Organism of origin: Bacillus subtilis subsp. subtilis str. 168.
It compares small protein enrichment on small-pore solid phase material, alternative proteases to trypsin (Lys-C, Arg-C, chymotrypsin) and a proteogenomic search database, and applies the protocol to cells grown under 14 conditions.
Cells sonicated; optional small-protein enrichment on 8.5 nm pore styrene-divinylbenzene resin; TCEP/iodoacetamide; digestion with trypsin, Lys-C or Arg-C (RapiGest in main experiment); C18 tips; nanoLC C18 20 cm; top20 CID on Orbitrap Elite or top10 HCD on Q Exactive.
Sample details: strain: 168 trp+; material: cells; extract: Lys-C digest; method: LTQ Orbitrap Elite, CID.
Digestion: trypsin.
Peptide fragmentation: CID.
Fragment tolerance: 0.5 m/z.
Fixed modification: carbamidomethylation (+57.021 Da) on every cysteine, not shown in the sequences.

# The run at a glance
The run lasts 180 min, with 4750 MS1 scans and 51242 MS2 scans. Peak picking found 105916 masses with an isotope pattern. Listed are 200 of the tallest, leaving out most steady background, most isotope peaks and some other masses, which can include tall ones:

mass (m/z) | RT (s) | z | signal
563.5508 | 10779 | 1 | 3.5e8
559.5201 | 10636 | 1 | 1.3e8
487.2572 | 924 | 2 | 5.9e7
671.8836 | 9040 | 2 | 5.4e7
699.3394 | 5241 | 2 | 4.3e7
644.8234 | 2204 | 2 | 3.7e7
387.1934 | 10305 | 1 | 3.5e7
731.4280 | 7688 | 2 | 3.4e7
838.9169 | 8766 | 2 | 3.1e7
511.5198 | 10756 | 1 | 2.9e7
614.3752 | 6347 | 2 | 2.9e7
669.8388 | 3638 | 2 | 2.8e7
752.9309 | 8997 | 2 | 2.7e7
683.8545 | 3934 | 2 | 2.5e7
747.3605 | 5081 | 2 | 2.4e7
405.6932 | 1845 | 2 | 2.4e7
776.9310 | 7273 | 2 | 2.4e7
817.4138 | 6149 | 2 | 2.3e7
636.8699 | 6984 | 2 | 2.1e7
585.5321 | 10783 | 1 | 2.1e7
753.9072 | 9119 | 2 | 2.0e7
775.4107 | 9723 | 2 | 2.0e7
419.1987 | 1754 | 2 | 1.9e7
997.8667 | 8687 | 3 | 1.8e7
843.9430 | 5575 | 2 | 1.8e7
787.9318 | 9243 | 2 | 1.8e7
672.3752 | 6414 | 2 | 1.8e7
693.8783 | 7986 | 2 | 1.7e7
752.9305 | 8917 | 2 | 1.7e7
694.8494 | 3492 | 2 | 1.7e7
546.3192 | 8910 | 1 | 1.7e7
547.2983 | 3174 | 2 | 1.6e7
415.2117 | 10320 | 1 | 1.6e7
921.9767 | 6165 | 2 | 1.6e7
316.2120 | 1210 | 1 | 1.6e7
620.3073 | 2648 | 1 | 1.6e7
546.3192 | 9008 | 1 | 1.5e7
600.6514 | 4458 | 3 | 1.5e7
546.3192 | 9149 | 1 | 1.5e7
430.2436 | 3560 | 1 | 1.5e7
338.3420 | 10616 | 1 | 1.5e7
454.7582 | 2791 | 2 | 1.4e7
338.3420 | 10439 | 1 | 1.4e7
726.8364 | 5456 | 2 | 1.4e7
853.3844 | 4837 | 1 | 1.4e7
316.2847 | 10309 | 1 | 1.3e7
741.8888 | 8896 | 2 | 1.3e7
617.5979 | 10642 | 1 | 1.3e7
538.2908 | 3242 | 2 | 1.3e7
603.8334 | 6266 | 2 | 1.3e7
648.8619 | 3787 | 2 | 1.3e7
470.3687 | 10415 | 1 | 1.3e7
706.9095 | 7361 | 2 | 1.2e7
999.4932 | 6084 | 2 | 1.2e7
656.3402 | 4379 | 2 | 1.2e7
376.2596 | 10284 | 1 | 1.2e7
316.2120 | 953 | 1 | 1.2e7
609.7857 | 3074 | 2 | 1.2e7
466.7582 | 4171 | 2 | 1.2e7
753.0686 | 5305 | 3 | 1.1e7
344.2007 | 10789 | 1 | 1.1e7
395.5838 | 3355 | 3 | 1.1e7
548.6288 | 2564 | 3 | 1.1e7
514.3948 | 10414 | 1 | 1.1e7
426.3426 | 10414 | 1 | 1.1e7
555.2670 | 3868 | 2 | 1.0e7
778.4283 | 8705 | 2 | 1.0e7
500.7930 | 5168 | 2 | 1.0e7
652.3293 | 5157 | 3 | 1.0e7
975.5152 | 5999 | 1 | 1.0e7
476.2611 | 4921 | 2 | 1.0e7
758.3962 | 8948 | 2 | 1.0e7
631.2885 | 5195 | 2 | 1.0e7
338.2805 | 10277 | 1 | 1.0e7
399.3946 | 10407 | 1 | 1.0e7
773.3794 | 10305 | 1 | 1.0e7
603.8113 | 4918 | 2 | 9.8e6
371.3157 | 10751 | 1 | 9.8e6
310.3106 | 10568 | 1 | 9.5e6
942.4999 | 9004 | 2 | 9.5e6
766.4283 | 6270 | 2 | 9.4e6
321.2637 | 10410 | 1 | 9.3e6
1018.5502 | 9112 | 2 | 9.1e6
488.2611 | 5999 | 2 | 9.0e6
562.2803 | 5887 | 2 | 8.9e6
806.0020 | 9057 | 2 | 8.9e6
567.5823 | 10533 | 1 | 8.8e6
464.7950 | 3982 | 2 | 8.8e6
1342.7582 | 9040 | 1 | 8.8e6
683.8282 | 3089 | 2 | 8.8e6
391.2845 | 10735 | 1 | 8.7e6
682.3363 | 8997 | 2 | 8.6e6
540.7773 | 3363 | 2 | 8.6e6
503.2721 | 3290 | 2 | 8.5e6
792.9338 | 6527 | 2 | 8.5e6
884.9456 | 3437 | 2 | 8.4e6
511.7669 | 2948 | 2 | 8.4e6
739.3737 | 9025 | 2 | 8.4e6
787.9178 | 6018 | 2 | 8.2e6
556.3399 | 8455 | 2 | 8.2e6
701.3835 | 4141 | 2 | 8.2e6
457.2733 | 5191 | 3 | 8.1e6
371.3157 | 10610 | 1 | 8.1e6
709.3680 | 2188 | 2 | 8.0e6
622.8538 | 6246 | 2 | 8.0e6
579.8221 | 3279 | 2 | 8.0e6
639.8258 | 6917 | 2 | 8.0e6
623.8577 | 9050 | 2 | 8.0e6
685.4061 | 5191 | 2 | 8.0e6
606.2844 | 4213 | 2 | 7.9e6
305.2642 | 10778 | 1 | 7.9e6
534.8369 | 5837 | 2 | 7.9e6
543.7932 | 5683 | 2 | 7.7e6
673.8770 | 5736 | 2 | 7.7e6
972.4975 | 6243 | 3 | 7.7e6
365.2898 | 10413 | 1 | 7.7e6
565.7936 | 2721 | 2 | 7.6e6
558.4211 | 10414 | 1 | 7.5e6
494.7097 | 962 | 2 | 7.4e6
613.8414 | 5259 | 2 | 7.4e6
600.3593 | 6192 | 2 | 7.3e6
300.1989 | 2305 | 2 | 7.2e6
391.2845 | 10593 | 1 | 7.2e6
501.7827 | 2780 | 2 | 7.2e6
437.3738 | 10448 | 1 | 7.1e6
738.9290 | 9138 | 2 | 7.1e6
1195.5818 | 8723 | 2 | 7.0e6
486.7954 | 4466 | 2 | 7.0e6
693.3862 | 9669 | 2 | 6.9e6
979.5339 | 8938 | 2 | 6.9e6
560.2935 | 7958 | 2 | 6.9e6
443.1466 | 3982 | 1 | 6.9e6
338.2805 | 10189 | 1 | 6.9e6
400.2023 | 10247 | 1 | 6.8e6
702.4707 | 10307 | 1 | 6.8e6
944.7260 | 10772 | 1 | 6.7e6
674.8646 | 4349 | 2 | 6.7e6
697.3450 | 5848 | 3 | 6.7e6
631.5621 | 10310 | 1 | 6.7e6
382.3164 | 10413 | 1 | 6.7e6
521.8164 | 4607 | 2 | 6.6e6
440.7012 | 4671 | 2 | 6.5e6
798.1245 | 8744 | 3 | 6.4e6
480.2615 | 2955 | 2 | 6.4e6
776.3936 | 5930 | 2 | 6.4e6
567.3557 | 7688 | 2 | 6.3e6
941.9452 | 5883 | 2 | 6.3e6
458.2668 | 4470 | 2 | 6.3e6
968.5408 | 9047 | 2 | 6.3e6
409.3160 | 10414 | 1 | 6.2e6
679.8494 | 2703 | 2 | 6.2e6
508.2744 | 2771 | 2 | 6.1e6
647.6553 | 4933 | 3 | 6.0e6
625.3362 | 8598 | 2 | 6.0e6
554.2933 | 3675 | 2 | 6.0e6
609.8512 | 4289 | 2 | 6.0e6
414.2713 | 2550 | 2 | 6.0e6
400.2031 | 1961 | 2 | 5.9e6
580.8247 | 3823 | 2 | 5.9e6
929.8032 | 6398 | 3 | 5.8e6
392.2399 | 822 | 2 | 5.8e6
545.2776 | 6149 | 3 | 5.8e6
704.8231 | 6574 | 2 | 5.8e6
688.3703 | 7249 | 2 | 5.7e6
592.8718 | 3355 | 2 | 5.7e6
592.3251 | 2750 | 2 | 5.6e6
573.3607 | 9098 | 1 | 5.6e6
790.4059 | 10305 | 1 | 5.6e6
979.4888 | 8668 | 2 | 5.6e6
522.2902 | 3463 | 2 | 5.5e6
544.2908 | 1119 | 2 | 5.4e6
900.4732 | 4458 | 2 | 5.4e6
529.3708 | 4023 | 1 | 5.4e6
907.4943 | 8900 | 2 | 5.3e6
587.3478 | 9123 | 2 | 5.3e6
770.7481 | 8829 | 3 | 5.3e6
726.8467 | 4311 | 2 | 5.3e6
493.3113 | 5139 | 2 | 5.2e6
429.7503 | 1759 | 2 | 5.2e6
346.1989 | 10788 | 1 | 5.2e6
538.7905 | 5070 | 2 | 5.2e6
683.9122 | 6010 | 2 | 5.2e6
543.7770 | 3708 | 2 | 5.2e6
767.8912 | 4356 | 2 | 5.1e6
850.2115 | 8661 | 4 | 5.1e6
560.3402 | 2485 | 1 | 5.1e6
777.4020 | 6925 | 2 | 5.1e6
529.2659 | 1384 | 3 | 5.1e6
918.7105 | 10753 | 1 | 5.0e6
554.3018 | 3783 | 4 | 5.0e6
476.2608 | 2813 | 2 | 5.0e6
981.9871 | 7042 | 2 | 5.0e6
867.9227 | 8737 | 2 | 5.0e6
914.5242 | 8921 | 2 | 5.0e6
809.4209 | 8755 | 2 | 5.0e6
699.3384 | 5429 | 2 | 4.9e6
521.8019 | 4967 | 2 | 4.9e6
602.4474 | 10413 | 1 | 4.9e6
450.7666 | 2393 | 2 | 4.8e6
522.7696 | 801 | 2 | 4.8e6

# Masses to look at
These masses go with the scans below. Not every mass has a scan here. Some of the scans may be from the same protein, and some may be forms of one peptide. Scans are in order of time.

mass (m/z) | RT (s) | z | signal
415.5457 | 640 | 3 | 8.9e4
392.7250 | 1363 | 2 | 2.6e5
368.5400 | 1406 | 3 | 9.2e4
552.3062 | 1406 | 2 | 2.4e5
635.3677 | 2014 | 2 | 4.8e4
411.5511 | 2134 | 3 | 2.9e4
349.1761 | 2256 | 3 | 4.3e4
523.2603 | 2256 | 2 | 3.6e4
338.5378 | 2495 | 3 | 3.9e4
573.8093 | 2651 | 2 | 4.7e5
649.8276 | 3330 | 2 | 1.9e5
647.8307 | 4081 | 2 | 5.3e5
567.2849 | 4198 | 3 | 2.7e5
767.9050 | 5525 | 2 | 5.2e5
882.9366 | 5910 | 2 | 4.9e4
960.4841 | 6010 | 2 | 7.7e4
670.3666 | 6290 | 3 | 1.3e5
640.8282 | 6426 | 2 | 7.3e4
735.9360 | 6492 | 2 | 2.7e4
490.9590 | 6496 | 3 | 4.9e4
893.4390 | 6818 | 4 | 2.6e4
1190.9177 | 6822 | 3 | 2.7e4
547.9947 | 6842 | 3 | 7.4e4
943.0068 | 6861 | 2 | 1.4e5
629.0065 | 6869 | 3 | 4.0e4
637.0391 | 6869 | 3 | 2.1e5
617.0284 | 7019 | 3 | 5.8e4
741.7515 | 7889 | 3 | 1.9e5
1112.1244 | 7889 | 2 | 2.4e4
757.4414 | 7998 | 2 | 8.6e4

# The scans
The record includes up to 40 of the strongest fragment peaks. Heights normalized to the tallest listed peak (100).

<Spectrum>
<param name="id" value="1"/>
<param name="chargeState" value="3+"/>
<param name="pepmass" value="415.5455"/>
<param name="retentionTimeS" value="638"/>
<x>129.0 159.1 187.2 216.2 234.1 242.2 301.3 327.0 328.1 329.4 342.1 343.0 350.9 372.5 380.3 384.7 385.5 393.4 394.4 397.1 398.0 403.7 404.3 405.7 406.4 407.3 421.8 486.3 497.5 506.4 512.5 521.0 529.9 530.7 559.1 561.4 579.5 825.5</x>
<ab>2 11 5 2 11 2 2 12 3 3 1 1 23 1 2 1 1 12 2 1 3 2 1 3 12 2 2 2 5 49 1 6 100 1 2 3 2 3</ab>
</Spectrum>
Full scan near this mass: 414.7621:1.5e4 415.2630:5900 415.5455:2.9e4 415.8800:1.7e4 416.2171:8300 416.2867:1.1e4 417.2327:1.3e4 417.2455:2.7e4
Candidate: SVSEHSIRDSK
Match confidence: firm, 99%
Peak identities: 129.0 = y1-H2O, 159.1 = a2, 187.2 = b2, 234.1 = y2, 497.5 = b9-H2O++, 506.4 = b9++, 521.0 = y9-H2O++, 529.9 = y9++, 825.5 = y7-NH3

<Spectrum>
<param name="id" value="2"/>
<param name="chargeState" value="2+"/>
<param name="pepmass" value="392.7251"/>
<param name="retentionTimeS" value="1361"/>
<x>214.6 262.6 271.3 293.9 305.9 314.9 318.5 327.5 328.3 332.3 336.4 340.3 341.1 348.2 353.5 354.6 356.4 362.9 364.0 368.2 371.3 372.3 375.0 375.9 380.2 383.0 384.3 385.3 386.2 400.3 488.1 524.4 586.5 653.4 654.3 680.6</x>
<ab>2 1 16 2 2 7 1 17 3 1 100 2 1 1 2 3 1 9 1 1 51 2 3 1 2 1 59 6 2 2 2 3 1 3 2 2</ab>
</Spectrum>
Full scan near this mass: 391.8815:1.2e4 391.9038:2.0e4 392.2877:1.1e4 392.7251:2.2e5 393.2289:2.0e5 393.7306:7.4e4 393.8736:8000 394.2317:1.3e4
Candidate: RDAGIPR
Match confidence: good, 85%
Peak identities: none made

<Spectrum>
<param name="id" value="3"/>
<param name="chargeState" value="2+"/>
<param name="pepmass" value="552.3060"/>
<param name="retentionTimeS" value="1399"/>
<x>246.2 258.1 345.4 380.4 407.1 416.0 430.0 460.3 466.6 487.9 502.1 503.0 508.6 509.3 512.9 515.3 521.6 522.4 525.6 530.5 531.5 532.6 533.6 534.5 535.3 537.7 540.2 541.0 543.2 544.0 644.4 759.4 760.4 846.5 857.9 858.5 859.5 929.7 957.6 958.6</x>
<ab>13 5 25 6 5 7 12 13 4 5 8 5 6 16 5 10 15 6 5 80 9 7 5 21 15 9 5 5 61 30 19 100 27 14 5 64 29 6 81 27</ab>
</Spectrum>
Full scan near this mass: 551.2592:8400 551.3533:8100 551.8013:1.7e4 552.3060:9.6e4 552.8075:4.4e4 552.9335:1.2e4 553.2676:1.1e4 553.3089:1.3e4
Candidate: TRSAVEDVVK
Match confidence: firm, 99%
Peak identities: 246.2 = y2, 258.1 = b2, 345.4 = y3 or b3, 430.0 = b8++, 460.3 = y4, 502.1 = y9++, 515.3 = b5, 543.2 = precursor-H2O++, 644.4 = b6, 759.4 = y7 or b7, 846.5 = y8, 858.5 = b8, 859.5 = b8 isotope, 957.6 = b9, 958.6 = b9 isotope

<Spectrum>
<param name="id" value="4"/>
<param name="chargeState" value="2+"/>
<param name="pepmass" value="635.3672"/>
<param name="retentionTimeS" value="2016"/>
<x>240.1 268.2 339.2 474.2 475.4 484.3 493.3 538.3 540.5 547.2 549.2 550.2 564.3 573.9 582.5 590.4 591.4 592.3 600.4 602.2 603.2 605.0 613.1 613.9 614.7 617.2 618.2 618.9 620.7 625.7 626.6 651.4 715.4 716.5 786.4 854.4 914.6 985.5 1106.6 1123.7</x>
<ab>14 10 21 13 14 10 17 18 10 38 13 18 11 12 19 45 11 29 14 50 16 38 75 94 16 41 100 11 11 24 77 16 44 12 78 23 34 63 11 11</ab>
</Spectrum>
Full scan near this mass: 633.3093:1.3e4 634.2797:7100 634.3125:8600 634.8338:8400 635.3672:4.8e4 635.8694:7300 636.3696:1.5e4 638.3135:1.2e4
Candidate: (carb)-KLAQAIQAQGAK
Match confidence: good, 85%
Peak identities: 268.2 = b2-NH3, 339.2 = b3-NH3, 474.2 = y5, 484.3 = b4, 493.3 = y10++, 538.3 = b5-NH3, 602.2 = y6, 603.2 = y6 isotope, 626.6 = precursor-H2O++, 651.4 = b6-NH3, 715.4 = y7, 716.5 = y7 isotope, 786.4 = y8, 914.6 = y9, 985.5 = y10, 1106.6 = b11-NH3, 1123.7 = b11

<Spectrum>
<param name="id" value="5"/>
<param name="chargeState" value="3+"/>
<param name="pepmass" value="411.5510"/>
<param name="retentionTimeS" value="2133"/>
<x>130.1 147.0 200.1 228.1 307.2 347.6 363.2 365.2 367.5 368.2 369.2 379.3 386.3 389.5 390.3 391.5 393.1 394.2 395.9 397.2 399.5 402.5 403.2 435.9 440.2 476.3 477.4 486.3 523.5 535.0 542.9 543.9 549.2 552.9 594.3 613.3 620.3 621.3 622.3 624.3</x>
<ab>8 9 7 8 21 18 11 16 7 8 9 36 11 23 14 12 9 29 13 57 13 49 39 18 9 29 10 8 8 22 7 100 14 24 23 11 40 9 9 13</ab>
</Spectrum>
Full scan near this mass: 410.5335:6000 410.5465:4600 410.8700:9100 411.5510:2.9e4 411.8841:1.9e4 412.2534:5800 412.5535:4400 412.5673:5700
Candidate: (carb)-RSVYAHLTDK
Match confidence: good, 85%
Peak identities: 130.1 = y1-NH3, 147.0 = y1, 200.1 = b1, 307.2 = y5++, 363.2 = y3, 368.2 = b3-H2O, 369.2 = b3-NH3, 379.3 = b6++, 386.3 = b3, 435.9 = b7++, 476.3 = y4, 477.4 = y4 isotope, 486.3 = b8++, 543.9 = b9++, 549.2 = b4, 613.3 = y5, 620.3 = b5, 621.3 = b5 isotope

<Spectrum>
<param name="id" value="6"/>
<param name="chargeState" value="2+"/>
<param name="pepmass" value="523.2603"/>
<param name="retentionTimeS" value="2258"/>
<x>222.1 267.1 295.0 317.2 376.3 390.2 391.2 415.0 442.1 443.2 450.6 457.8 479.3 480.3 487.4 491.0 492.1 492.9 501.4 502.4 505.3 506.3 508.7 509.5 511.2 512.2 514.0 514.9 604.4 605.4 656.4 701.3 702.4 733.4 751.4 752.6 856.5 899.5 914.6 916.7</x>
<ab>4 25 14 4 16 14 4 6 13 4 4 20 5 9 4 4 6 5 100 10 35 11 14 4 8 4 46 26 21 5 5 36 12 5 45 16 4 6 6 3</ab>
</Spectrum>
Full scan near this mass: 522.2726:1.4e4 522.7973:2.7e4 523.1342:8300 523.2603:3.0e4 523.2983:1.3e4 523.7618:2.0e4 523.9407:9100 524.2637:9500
Candidate: MYFVDRSK
Match confidence: firm, 99%
Peak identities: 267.1 = a2, 295.0 = b2, 376.3 = y6++, 390.2 = y3, 391.2 = y3 isotope, 442.1 = b3, 443.2 = b3 isotope, 457.8 = y7++, 487.4 = y4-H2O, 505.3 = y4, 506.3 = y4 isotope, 514.0 = precursor-H2O++, 604.4 = y5, 605.4 = y5 isotope, 656.4 = b5, 733.4 = y6-H2O, 751.4 = y6, 752.6 = y6 isotope, 899.5 = b7, 914.6 = y7

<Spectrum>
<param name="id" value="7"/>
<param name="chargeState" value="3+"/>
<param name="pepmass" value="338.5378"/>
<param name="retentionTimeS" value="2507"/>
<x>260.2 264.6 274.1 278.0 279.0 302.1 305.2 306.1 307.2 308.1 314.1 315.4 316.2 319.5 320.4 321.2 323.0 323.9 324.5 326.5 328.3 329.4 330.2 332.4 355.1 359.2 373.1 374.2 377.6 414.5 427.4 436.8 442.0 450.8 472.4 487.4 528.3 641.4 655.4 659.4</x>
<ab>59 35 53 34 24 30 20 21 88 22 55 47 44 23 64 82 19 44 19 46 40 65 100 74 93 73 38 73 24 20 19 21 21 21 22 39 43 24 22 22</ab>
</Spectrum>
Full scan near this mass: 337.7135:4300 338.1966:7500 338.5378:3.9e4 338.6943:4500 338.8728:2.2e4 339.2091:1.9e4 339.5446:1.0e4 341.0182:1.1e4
Candidate: unidentified

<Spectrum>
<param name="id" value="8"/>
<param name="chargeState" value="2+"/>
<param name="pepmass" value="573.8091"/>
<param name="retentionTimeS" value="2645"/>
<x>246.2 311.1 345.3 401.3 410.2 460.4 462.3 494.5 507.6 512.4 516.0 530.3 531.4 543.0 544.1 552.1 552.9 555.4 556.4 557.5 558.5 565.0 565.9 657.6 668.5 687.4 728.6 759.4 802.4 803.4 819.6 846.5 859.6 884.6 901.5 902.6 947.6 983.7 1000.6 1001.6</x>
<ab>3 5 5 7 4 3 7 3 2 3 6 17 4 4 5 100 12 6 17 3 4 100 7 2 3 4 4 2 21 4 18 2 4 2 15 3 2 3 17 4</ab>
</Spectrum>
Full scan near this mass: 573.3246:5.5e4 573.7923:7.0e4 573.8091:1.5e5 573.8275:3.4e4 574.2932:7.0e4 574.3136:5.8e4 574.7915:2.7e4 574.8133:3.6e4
Relative to scan 3, the neutral mass is about 43.01 Da heavier. The peaks in common include that scan's y2, y4 and y8. Shifted by that mass: that scan's b5 to 558.5, b6 to 687.4, b8 to 901.5, b9 to 1000.6.
Candidate: (carb)-TRSAVEDVVK
Match confidence: good, 85%
Peak identities: 246.2 = y2, 345.3 = y3, 460.4 = y4, 530.3 = a5, 558.5 = b5, 565.0 = precursor-H2O++, 687.4 = b6, 759.4 = y7, 802.4 = b7, 803.4 = b7 isotope, 846.5 = y8, 901.5 = b8, 902.6 = b8 isotope, 1000.6 = b9, 1001.6 = b9 isotope

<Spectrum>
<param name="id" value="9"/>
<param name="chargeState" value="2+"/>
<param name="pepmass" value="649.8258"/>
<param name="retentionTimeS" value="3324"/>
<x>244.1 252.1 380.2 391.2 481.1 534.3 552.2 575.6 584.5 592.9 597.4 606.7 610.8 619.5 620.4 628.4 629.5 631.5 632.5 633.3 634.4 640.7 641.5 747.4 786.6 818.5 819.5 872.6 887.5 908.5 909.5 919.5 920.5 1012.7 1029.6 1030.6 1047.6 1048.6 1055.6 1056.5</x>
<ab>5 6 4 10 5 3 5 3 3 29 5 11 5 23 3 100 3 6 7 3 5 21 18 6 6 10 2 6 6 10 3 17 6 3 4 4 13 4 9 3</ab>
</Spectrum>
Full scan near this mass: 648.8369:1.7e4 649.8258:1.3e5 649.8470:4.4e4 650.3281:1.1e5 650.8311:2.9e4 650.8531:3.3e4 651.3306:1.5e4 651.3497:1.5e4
Candidate: (carb)-AHQTALQDFPK
Match confidence: good, 85%
Peak identities: 244.1 = y2, 252.1 = b2, 380.2 = b3, 391.2 = y3, 481.1 = b4, 534.3 = b5-H2O, 552.2 = b5, 592.9 = y10++, 634.4 = y5, 640.7 = precursor-H2O++, 747.4 = y6, 818.5 = y7, 819.5 = y7 isotope, 908.5 = b8, 909.5 = b8 isotope, 919.5 = y8, 920.5 = y8 isotope, 1029.6 = y9-H2O, 1030.6 = y9-NH3, 1047.6 = y9, 1048.6 = y9 isotope, 1055.6 = b9, 1056.5 = b9 isotope

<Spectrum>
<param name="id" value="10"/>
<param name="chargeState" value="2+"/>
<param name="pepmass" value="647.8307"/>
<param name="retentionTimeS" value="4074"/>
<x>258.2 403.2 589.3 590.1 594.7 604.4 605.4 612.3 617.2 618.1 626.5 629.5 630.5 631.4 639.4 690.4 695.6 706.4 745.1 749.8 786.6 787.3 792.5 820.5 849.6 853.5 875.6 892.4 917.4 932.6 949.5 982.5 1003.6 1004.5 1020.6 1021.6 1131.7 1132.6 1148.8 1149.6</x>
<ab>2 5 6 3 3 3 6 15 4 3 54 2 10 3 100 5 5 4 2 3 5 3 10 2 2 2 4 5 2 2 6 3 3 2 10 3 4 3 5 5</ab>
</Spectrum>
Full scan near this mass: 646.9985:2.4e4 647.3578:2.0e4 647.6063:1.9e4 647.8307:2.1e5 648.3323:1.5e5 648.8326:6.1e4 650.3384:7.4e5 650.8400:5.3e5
Candidate: (carb)-LREYTWGAQK
Match confidence: good, 85%
Peak identities: 258.2 = y2-NH3, 403.2 = y4, 589.3 = y5, 605.4 = b4, 690.4 = y6, 706.4 = b5, 853.5 = y7, 892.4 = b6, 932.6 = b7-NH3, 949.5 = b7, 982.5 = y8, 1003.6 = b8-NH3, 1004.5 = b8-NH3 isotope, 1020.6 = b8, 1021.6 = b8 isotope, 1131.7 = b9-NH3, 1132.6 = b9-NH3 isotope

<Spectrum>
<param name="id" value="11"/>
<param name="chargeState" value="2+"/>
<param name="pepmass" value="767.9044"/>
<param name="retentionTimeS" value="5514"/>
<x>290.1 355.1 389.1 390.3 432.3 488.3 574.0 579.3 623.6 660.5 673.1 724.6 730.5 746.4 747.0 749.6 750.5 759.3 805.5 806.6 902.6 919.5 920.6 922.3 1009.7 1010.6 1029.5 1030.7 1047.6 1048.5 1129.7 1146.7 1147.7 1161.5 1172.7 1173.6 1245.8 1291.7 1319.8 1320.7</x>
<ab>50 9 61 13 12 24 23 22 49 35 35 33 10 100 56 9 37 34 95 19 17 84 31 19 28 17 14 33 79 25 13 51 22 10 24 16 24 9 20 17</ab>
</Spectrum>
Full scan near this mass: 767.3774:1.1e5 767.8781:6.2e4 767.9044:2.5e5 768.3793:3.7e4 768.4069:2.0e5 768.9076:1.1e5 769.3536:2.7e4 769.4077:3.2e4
Candidate: (carb)-FVVVQNPEFREK
Match confidence: good, 85%
Peak identities: 290.1 = b2, 389.1 = b3, 390.3 = b3 isotope, 432.3 = y3, 488.3 = b4, 574.0 = y9++, 579.3 = y4, 623.6 = y10++, 673.1 = y11++, 730.5 = b6, 759.3 = precursor-H2O++, 805.5 = y6, 806.6 = y6 isotope, 902.6 = y7-NH3, 919.5 = y7, 920.6 = y7 isotope, 1029.5 = y8-H2O, 1047.6 = y8, 1048.5 = y8 isotope, 1129.7 = y9-NH3, 1146.7 = y9, 1147.7 = y9 isotope, 1245.8 = y10

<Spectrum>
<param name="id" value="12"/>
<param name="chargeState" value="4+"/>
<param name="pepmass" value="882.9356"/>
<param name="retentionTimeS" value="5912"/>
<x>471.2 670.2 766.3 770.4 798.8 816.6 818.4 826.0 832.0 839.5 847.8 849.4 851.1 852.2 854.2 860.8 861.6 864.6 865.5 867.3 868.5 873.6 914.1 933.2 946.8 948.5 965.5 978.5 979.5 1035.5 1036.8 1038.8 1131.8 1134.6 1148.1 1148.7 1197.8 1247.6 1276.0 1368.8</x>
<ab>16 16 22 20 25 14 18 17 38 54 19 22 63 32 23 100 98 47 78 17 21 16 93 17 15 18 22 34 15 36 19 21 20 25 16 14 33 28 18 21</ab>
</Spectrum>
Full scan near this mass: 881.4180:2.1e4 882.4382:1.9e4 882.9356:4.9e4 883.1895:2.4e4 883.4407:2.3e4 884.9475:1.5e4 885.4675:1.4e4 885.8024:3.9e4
Candidate: AVVQIHHGGIECPSELVPQQDVVGPSDVFDNGK selected as M+1
Match confidence: tentative, 55%
Peak identities: 798.8 = b22+++ or b15-H2O++, 832.0 = b23+++, 851.1 = b24+++, 864.6 = b16++, 914.1 = b17++, 948.5 = y18-H2O++, 978.5 = y9, 979.5 = y9 isotope, 1035.5 = y10, 1134.6 = y11, 1148.1 = b21++, 1197.8 = b22++, 1247.6 = b23++, 1276.0 = b24++

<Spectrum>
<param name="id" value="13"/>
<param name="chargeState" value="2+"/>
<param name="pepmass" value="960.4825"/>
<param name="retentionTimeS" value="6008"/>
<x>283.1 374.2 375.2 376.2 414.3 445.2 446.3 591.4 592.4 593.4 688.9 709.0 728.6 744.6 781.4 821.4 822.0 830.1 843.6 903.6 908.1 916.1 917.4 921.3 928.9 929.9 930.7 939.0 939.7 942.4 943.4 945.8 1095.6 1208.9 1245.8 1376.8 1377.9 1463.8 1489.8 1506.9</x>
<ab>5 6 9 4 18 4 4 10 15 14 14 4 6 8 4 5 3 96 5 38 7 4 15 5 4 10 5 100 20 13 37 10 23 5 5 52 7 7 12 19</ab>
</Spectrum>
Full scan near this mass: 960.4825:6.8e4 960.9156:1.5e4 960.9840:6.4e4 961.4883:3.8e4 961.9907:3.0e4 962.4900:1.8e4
Candidate: (carb)-AFPGQPAIHDDSNIPGLK
Match confidence: fair, 80%
Peak identities: 414.3 = y4, 688.9 = y13++, 728.6 = y7, 781.4 = y15++, 830.1 = y16++, 843.6 = y8, 903.6 = y17++, 1095.6 = y10, 1208.9 = y11, 1376.8 = y13, 1377.9 = y13 isotope, 1489.8 = b14-NH3, 1506.9 = b14

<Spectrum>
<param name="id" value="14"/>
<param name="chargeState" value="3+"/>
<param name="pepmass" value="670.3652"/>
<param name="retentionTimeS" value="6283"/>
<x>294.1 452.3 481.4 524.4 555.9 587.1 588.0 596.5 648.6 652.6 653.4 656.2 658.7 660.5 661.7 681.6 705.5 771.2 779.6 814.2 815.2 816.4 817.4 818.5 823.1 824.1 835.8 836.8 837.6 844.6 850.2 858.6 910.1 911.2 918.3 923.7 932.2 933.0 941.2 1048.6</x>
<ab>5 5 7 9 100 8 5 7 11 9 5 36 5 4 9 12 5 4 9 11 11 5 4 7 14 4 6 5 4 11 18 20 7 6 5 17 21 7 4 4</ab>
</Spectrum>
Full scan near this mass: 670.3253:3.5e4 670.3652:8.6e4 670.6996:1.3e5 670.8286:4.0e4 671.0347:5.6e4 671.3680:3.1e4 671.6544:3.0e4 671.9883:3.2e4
Candidate: (carb)-RIRSYLETELGPVSAFK
Match confidence: fair, 65%
Peak identities: 294.1 = y2, 596.5 = b9++, 648.6 = y6, 652.6 = b10++, 681.6 = b11++, 705.5 = y7, 779.6 = b13++, 814.2 = b14-H2O++, 818.5 = y8, 823.1 = b14++, 858.6 = b15++, 932.2 = b16++, 1048.6 = y10

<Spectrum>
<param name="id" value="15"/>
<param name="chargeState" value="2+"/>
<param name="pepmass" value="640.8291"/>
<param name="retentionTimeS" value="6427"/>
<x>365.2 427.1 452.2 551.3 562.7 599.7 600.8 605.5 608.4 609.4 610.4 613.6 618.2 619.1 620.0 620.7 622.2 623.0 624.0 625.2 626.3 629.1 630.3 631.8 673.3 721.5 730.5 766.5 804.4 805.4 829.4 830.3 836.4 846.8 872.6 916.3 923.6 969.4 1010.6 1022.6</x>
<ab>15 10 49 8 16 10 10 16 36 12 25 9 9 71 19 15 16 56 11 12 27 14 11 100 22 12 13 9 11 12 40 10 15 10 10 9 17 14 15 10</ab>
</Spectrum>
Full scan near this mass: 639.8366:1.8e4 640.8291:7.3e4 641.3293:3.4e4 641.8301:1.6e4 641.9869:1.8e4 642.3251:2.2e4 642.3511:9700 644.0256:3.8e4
Candidate: (carb)-LNSSDLGVSAFK
Match confidence: good, 90%
Peak identities: 365.2 = y3, 452.2 = y4, 551.3 = y5, 608.4 = y6, 609.4 = y6 isotope, 631.8 = precursor-H2O++, 673.3 = b6, 721.5 = y7, 730.5 = b7, 829.4 = b8, 830.3 = b8 isotope, 836.4 = y8, 923.6 = y9, 1010.6 = y10

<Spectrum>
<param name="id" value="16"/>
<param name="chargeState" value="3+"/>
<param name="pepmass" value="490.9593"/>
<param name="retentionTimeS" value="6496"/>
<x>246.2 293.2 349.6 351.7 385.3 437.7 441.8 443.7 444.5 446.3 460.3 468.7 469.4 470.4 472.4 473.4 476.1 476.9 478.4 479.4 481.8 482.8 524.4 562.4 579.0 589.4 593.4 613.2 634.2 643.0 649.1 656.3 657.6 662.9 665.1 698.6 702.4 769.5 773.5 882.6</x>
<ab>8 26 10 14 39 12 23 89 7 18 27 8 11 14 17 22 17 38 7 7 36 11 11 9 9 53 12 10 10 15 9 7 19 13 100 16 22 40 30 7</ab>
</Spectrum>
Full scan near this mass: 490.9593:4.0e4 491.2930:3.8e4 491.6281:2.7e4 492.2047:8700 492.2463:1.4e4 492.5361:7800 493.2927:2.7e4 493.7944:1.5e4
Candidate: RLAFPLAIVDEVK
Match confidence: firm, 99%
Peak identities: 246.2 = y2, 293.2 = b5++, 349.6 = b6++, 351.7 = y6++, 385.3 = b7++, 441.8 = b8++, 443.7 = y8++, 460.3 = a4, 470.4 = b4-H2O, 589.4 = y5, 649.1 = y12-H2O++, 662.9 = b12++, 698.6 = b6, 702.4 = y6, 769.5 = b7, 773.5 = y7, 882.6 = b8

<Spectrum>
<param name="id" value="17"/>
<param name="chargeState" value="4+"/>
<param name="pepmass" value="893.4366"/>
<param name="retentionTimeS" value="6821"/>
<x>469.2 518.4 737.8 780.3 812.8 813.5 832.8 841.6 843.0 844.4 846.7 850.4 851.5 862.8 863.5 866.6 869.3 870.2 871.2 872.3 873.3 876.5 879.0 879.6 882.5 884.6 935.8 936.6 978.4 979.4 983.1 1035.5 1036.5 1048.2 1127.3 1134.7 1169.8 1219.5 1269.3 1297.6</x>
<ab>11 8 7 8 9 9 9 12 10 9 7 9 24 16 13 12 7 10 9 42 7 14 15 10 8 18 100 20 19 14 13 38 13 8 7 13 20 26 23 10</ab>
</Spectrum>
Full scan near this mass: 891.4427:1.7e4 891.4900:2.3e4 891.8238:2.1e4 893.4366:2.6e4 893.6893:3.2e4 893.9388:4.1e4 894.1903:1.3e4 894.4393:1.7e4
Candidate: no peptide assigned

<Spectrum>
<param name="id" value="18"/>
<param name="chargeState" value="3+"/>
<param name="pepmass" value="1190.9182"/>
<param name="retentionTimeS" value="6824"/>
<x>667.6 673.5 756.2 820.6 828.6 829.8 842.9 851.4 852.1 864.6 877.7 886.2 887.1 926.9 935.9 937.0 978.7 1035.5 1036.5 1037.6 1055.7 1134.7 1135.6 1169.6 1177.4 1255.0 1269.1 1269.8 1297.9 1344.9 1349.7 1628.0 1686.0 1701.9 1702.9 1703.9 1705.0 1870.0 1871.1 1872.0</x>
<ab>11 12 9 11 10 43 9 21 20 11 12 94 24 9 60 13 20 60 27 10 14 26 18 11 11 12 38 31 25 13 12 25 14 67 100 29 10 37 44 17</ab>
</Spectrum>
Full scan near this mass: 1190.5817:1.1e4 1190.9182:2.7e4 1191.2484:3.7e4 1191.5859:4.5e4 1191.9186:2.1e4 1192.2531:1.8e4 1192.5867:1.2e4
Candidate: (carb)-AVVQIHHGGIECPSELVPQQDVVGPSDVFDNGK
Match confidence: speculative, 30%
Peak identities: 828.6 = b7, 829.8 = b15++, 842.9 = y16-H2O++ or y16-NH3++, 851.4 = y16++, 886.2 = b16++, 926.9 = b26+++ or b17-H2O++, 935.9 = b17++, 978.7 = y9, 1035.5 = y10, 1036.5 = y10 isotope, 1055.7 = b10, 1134.7 = y11, 1135.6 = y11 isotope, 1169.6 = b21++, 1269.1 = b23++, 1344.9 = b12, 1701.9 = y16, 1870.0 = b17, 1871.1 = b17 isotope

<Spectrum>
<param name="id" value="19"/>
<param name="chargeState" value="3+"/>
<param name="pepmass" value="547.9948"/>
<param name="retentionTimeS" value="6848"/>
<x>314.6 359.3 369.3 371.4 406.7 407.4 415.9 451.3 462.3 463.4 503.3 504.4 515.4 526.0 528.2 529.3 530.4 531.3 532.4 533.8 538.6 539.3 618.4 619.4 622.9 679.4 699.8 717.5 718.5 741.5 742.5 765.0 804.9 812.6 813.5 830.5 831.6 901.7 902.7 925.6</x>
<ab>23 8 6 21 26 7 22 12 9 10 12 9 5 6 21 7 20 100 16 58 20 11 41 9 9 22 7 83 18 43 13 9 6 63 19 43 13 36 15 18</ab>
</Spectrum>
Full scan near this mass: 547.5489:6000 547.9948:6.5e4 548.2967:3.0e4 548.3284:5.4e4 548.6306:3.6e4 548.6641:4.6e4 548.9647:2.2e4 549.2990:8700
Candidate: (carb)-RLAFPLAIVDEVKK
Match confidence: fair, 75%
Peak identities: 359.3 = y6++, 371.4 = b6++ or y10+++, 406.7 = b7++ or y7-H2O++, 415.9 = y7++, 451.3 = y8++, 463.4 = b8++, 503.3 = y4 or a4, 531.3 = b4, 532.4 = b4 isotope, 618.4 = y5, 619.4 = y5 isotope, 717.5 = y6, 718.5 = y6 isotope, 741.5 = b6, 742.5 = b6 isotope, 812.6 = b7, 813.5 = b7 isotope, 830.5 = y7, 831.6 = y7 isotope, 901.7 = y8, 902.7 = y8 isotope, 925.6 = b8

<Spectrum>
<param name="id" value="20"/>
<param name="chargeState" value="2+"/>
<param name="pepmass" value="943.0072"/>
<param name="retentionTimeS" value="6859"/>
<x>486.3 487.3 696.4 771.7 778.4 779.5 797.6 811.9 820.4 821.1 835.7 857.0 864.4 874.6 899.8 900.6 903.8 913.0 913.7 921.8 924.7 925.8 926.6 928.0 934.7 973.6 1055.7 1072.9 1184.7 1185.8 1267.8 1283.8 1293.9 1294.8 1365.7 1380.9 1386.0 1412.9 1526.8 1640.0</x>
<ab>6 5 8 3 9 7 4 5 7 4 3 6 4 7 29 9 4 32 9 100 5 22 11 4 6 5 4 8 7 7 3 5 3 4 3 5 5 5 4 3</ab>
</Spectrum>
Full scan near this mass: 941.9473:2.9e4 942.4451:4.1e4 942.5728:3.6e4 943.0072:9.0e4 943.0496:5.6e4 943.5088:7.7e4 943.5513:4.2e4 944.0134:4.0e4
Candidate: (carb)-QIARALTEEEVENIVK
Match confidence: good, 85%
Peak identities: 696.4 = b6, 797.6 = b7, 1055.7 = b9, 1184.7 = b10, 1283.8 = b11, 1412.9 = b12, 1526.8 = b13, 1640.0 = b14

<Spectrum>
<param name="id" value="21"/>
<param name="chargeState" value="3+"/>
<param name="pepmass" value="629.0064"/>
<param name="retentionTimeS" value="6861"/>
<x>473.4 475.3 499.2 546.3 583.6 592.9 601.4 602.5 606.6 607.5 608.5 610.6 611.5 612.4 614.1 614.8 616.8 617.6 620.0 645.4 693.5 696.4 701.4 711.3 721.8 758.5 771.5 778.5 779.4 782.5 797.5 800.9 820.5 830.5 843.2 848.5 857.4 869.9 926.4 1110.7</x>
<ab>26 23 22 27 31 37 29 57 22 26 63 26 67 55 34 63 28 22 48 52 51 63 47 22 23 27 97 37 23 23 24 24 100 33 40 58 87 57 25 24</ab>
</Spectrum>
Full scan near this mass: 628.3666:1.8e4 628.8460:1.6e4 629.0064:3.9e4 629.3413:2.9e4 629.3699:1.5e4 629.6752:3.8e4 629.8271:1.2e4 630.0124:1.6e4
Candidate: (carb)-QIARALTEEEVENIVK
Match confidence: good, 90%
Peak identities: 473.4 = y4, 592.9 = b10++, 602.5 = y5, 696.4 = b6, 701.4 = y6, 797.5 = b7, 800.9 = y14++, 820.5 = b14++, 830.5 = y7, 857.4 = y15++, 869.9 = b15++, 926.4 = b8

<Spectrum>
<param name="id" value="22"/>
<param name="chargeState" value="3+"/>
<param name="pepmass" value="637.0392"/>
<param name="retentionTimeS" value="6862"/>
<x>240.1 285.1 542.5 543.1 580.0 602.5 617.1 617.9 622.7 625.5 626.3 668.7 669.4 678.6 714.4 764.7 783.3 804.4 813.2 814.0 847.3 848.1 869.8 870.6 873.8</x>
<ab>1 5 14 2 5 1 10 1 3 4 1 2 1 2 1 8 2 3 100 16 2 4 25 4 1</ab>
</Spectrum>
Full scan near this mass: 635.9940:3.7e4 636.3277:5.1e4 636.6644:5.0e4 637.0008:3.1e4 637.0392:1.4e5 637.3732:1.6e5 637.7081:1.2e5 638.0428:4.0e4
Candidate: (carb)-QLPTASHFVLILARTAK
Match confidence: tentative, 40%
Peak identities: 285.1 = b2, 542.5 = y15+++, 580.0 = y16+++, 617.1 = b11-H2O++, 678.6 = y12++, 764.7 = y14++, 813.2 = y15++, 869.8 = y16++

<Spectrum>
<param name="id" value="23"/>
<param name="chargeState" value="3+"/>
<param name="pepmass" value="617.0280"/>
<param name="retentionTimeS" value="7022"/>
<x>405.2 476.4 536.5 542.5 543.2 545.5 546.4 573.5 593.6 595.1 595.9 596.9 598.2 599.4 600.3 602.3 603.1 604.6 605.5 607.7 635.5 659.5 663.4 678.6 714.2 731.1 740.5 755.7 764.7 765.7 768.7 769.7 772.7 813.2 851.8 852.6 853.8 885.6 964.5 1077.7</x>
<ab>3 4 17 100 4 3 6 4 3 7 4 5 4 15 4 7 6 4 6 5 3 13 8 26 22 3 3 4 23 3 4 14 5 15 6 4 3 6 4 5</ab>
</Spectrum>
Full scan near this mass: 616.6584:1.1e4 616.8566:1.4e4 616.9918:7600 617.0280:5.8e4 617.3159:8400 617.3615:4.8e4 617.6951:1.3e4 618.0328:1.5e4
Candidate: (pyro)-QLPTASHFVLILARTAK
Match confidence: firm, 99%
Peak identities: 536.5 = y15-H2O+++, 542.5 = y15+++, 546.4 = y5, 659.5 = y6, 678.6 = y12++, 714.2 = y13++, 764.7 = y14++, 772.7 = y7, 813.2 = y15++, 885.6 = y8, 964.5 = b9, 1077.7 = b10

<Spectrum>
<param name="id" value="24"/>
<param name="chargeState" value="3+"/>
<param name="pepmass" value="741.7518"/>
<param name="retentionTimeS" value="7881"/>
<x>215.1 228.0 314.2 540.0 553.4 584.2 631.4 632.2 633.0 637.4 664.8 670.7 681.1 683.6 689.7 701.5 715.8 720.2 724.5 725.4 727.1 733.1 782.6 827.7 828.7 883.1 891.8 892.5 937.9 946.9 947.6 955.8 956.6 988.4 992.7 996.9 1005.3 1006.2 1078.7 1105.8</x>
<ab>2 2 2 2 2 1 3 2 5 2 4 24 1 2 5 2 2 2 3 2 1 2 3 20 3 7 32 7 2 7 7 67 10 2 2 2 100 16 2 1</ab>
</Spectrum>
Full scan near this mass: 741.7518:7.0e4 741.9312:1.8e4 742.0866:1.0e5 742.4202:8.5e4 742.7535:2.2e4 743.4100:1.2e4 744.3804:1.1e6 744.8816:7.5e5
Candidate: TLVQQYLLADSGELYRLIK
Match confidence: good, 90%
Peak identities: 215.1 = b2, 314.2 = b3, 540.0 = y9++, 633.0 = y11++, 670.7 = y17+++, 689.7 = y12++, 827.7 = y14++, 891.8 = y15++, 955.8 = y16++, 1005.3 = y17++, 1078.7 = y9

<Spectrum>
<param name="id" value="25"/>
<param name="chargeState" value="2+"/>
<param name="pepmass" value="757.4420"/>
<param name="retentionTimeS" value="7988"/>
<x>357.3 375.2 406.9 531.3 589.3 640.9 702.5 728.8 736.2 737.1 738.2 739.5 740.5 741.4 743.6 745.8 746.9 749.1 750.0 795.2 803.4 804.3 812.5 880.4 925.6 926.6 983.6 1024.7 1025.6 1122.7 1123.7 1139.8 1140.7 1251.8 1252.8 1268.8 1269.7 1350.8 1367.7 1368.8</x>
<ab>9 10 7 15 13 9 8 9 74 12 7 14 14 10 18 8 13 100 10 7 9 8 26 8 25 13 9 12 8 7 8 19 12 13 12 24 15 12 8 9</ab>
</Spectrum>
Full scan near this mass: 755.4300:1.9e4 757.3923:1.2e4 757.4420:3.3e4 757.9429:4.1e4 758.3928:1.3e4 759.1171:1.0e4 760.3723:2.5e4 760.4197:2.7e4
Against scan 16, this peptide measures about 43.01 Da heavier. Shared peaks include that scan's y5 and y6. Moved by the same mass, divided by the ion's charge: that scan's b7 to 812.5, b7++ to 406.9, b8 to 925.6.
Candidate: (carb)-RLAFPLAIVDEVK
Match confidence: fair, 65%
Peak identities: 357.3 = y3-H2O, 375.2 = y3, 406.9 = b7++, 531.3 = b4, 589.3 = y5, 702.5 = y6, 795.2 = b7-NH3, 812.5 = b7, 925.6 = b8, 926.6 = b8 isotope, 983.6 = y9, 1024.7 = b9, 1025.6 = b9 isotope, 1122.7 = b10-NH3, 1139.8 = b10, 1140.7 = b10 isotope, 1251.8 = b11-NH3, 1252.8 = b11-NH3 isotope, 1268.8 = b11, 1269.7 = b11 isotope, 1350.8 = b12-NH3, 1367.7 = b12, 1368.8 = b12 isotope

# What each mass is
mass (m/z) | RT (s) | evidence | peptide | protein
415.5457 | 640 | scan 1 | SVSEHSIRDSK | ykoM
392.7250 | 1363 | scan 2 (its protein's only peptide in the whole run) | RDAGIPR | T7SS effector LXG polymorphic toxin (A0AC61ZZN0) (rests on one peptide)
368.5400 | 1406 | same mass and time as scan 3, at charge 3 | TRSAVEDVVK | yfkO
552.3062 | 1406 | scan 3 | TRSAVEDVVK | yfkO
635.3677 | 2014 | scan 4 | (carb)-KLAQAIQAQGAK | yqiG
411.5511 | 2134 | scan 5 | (carb)-RSVYAHLTDK | ykoM
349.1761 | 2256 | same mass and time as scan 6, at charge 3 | MYFVDRSK | yutE
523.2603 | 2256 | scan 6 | MYFVDRSK | yutE
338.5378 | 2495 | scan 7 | not assigned | -
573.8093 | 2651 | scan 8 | (carb)-TRSAVEDVVK | yfkO
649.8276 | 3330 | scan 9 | (carb)-AHQTALQDFPK | yutE
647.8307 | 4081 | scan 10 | (carb)-LREYTWGAQK | yfkO
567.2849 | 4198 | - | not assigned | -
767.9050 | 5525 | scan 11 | (carb)-FVVVQNPEFREK | yfkO
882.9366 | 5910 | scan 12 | AVVQIHHGGIECPSELVPQQDVVGPSDVFDNGK selected as M+1 (uncertain) | yqiG, if the peptide is right
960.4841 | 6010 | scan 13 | (carb)-AFPGQPAIHDDSNIPGLK (uncertain) | yqiG, if the peptide is right
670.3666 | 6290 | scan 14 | (carb)-RIRSYLETELGPVSAFK (uncertain) | yutE, if the peptide is right
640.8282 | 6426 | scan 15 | (carb)-LNSSDLGVSAFK | fliD
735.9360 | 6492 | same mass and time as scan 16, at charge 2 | RLAFPLAIVDEVK | yqiG
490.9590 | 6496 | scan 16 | RLAFPLAIVDEVK | yqiG
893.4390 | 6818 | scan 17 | not assigned | -
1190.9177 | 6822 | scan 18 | (carb)-AVVQIHHGGIECPSELVPQQDVVGPSDVFDNGK (only a guess) | yqiG, if the peptide is right
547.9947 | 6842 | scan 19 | (carb)-RLAFPLAIVDEVKK (uncertain) | yqiG, if the peptide is right
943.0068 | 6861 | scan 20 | (carb)-QIARALTEEEVENIVK | yqiG
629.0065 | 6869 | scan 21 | (carb)-QIARALTEEEVENIVK | yqiG
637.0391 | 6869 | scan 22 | (carb)-QLPTASHFVLILARTAK (only a guess) | yfkO, if the peptide is right
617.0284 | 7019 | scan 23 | (pyro)-QLPTASHFVLILARTAK | yfkO
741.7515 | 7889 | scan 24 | TLVQQYLLADSGELYRLIK | yutE
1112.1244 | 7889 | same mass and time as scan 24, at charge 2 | TLVQQYLLADSGELYRLIK | yutE
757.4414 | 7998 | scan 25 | (carb)-RLAFPLAIVDEVK (uncertain) | yqiG, if the peptide is right

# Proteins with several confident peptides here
- Scans 1 and 5: 2 peptides of Uncharacterized HTH-type transcriptional regulator YkoM (ykoM, O34949). These scans cover residues 27-37 and 97-106 of its 154 residues.
- Scans 3, 8, 10, 11 and 23: 4 peptides of Putative NAD(P)H nitroreductase YfkO (yfkO, O34475). These scans cover residues 53-91 and 210-219 of its 221 residues. Scan 22 may belong here too.
- Scans 4, 16, 20 and 21: 3 peptides of Probable NADH-dependent flavin oxidoreductase YqiG (yqiG, P54524). These scans cover residues 89-100, 134-149 and 198-210 of its 372 residues. Scans 12, 13, 18, 19 and 25 may belong here too.
- Scans 6, 9 and 24: 3 peptides of Putative RNase YutE (yutE, O32126). These scans cover residues 1-8 and 98-127 of its 144 residues. Scan 14 may belong here too.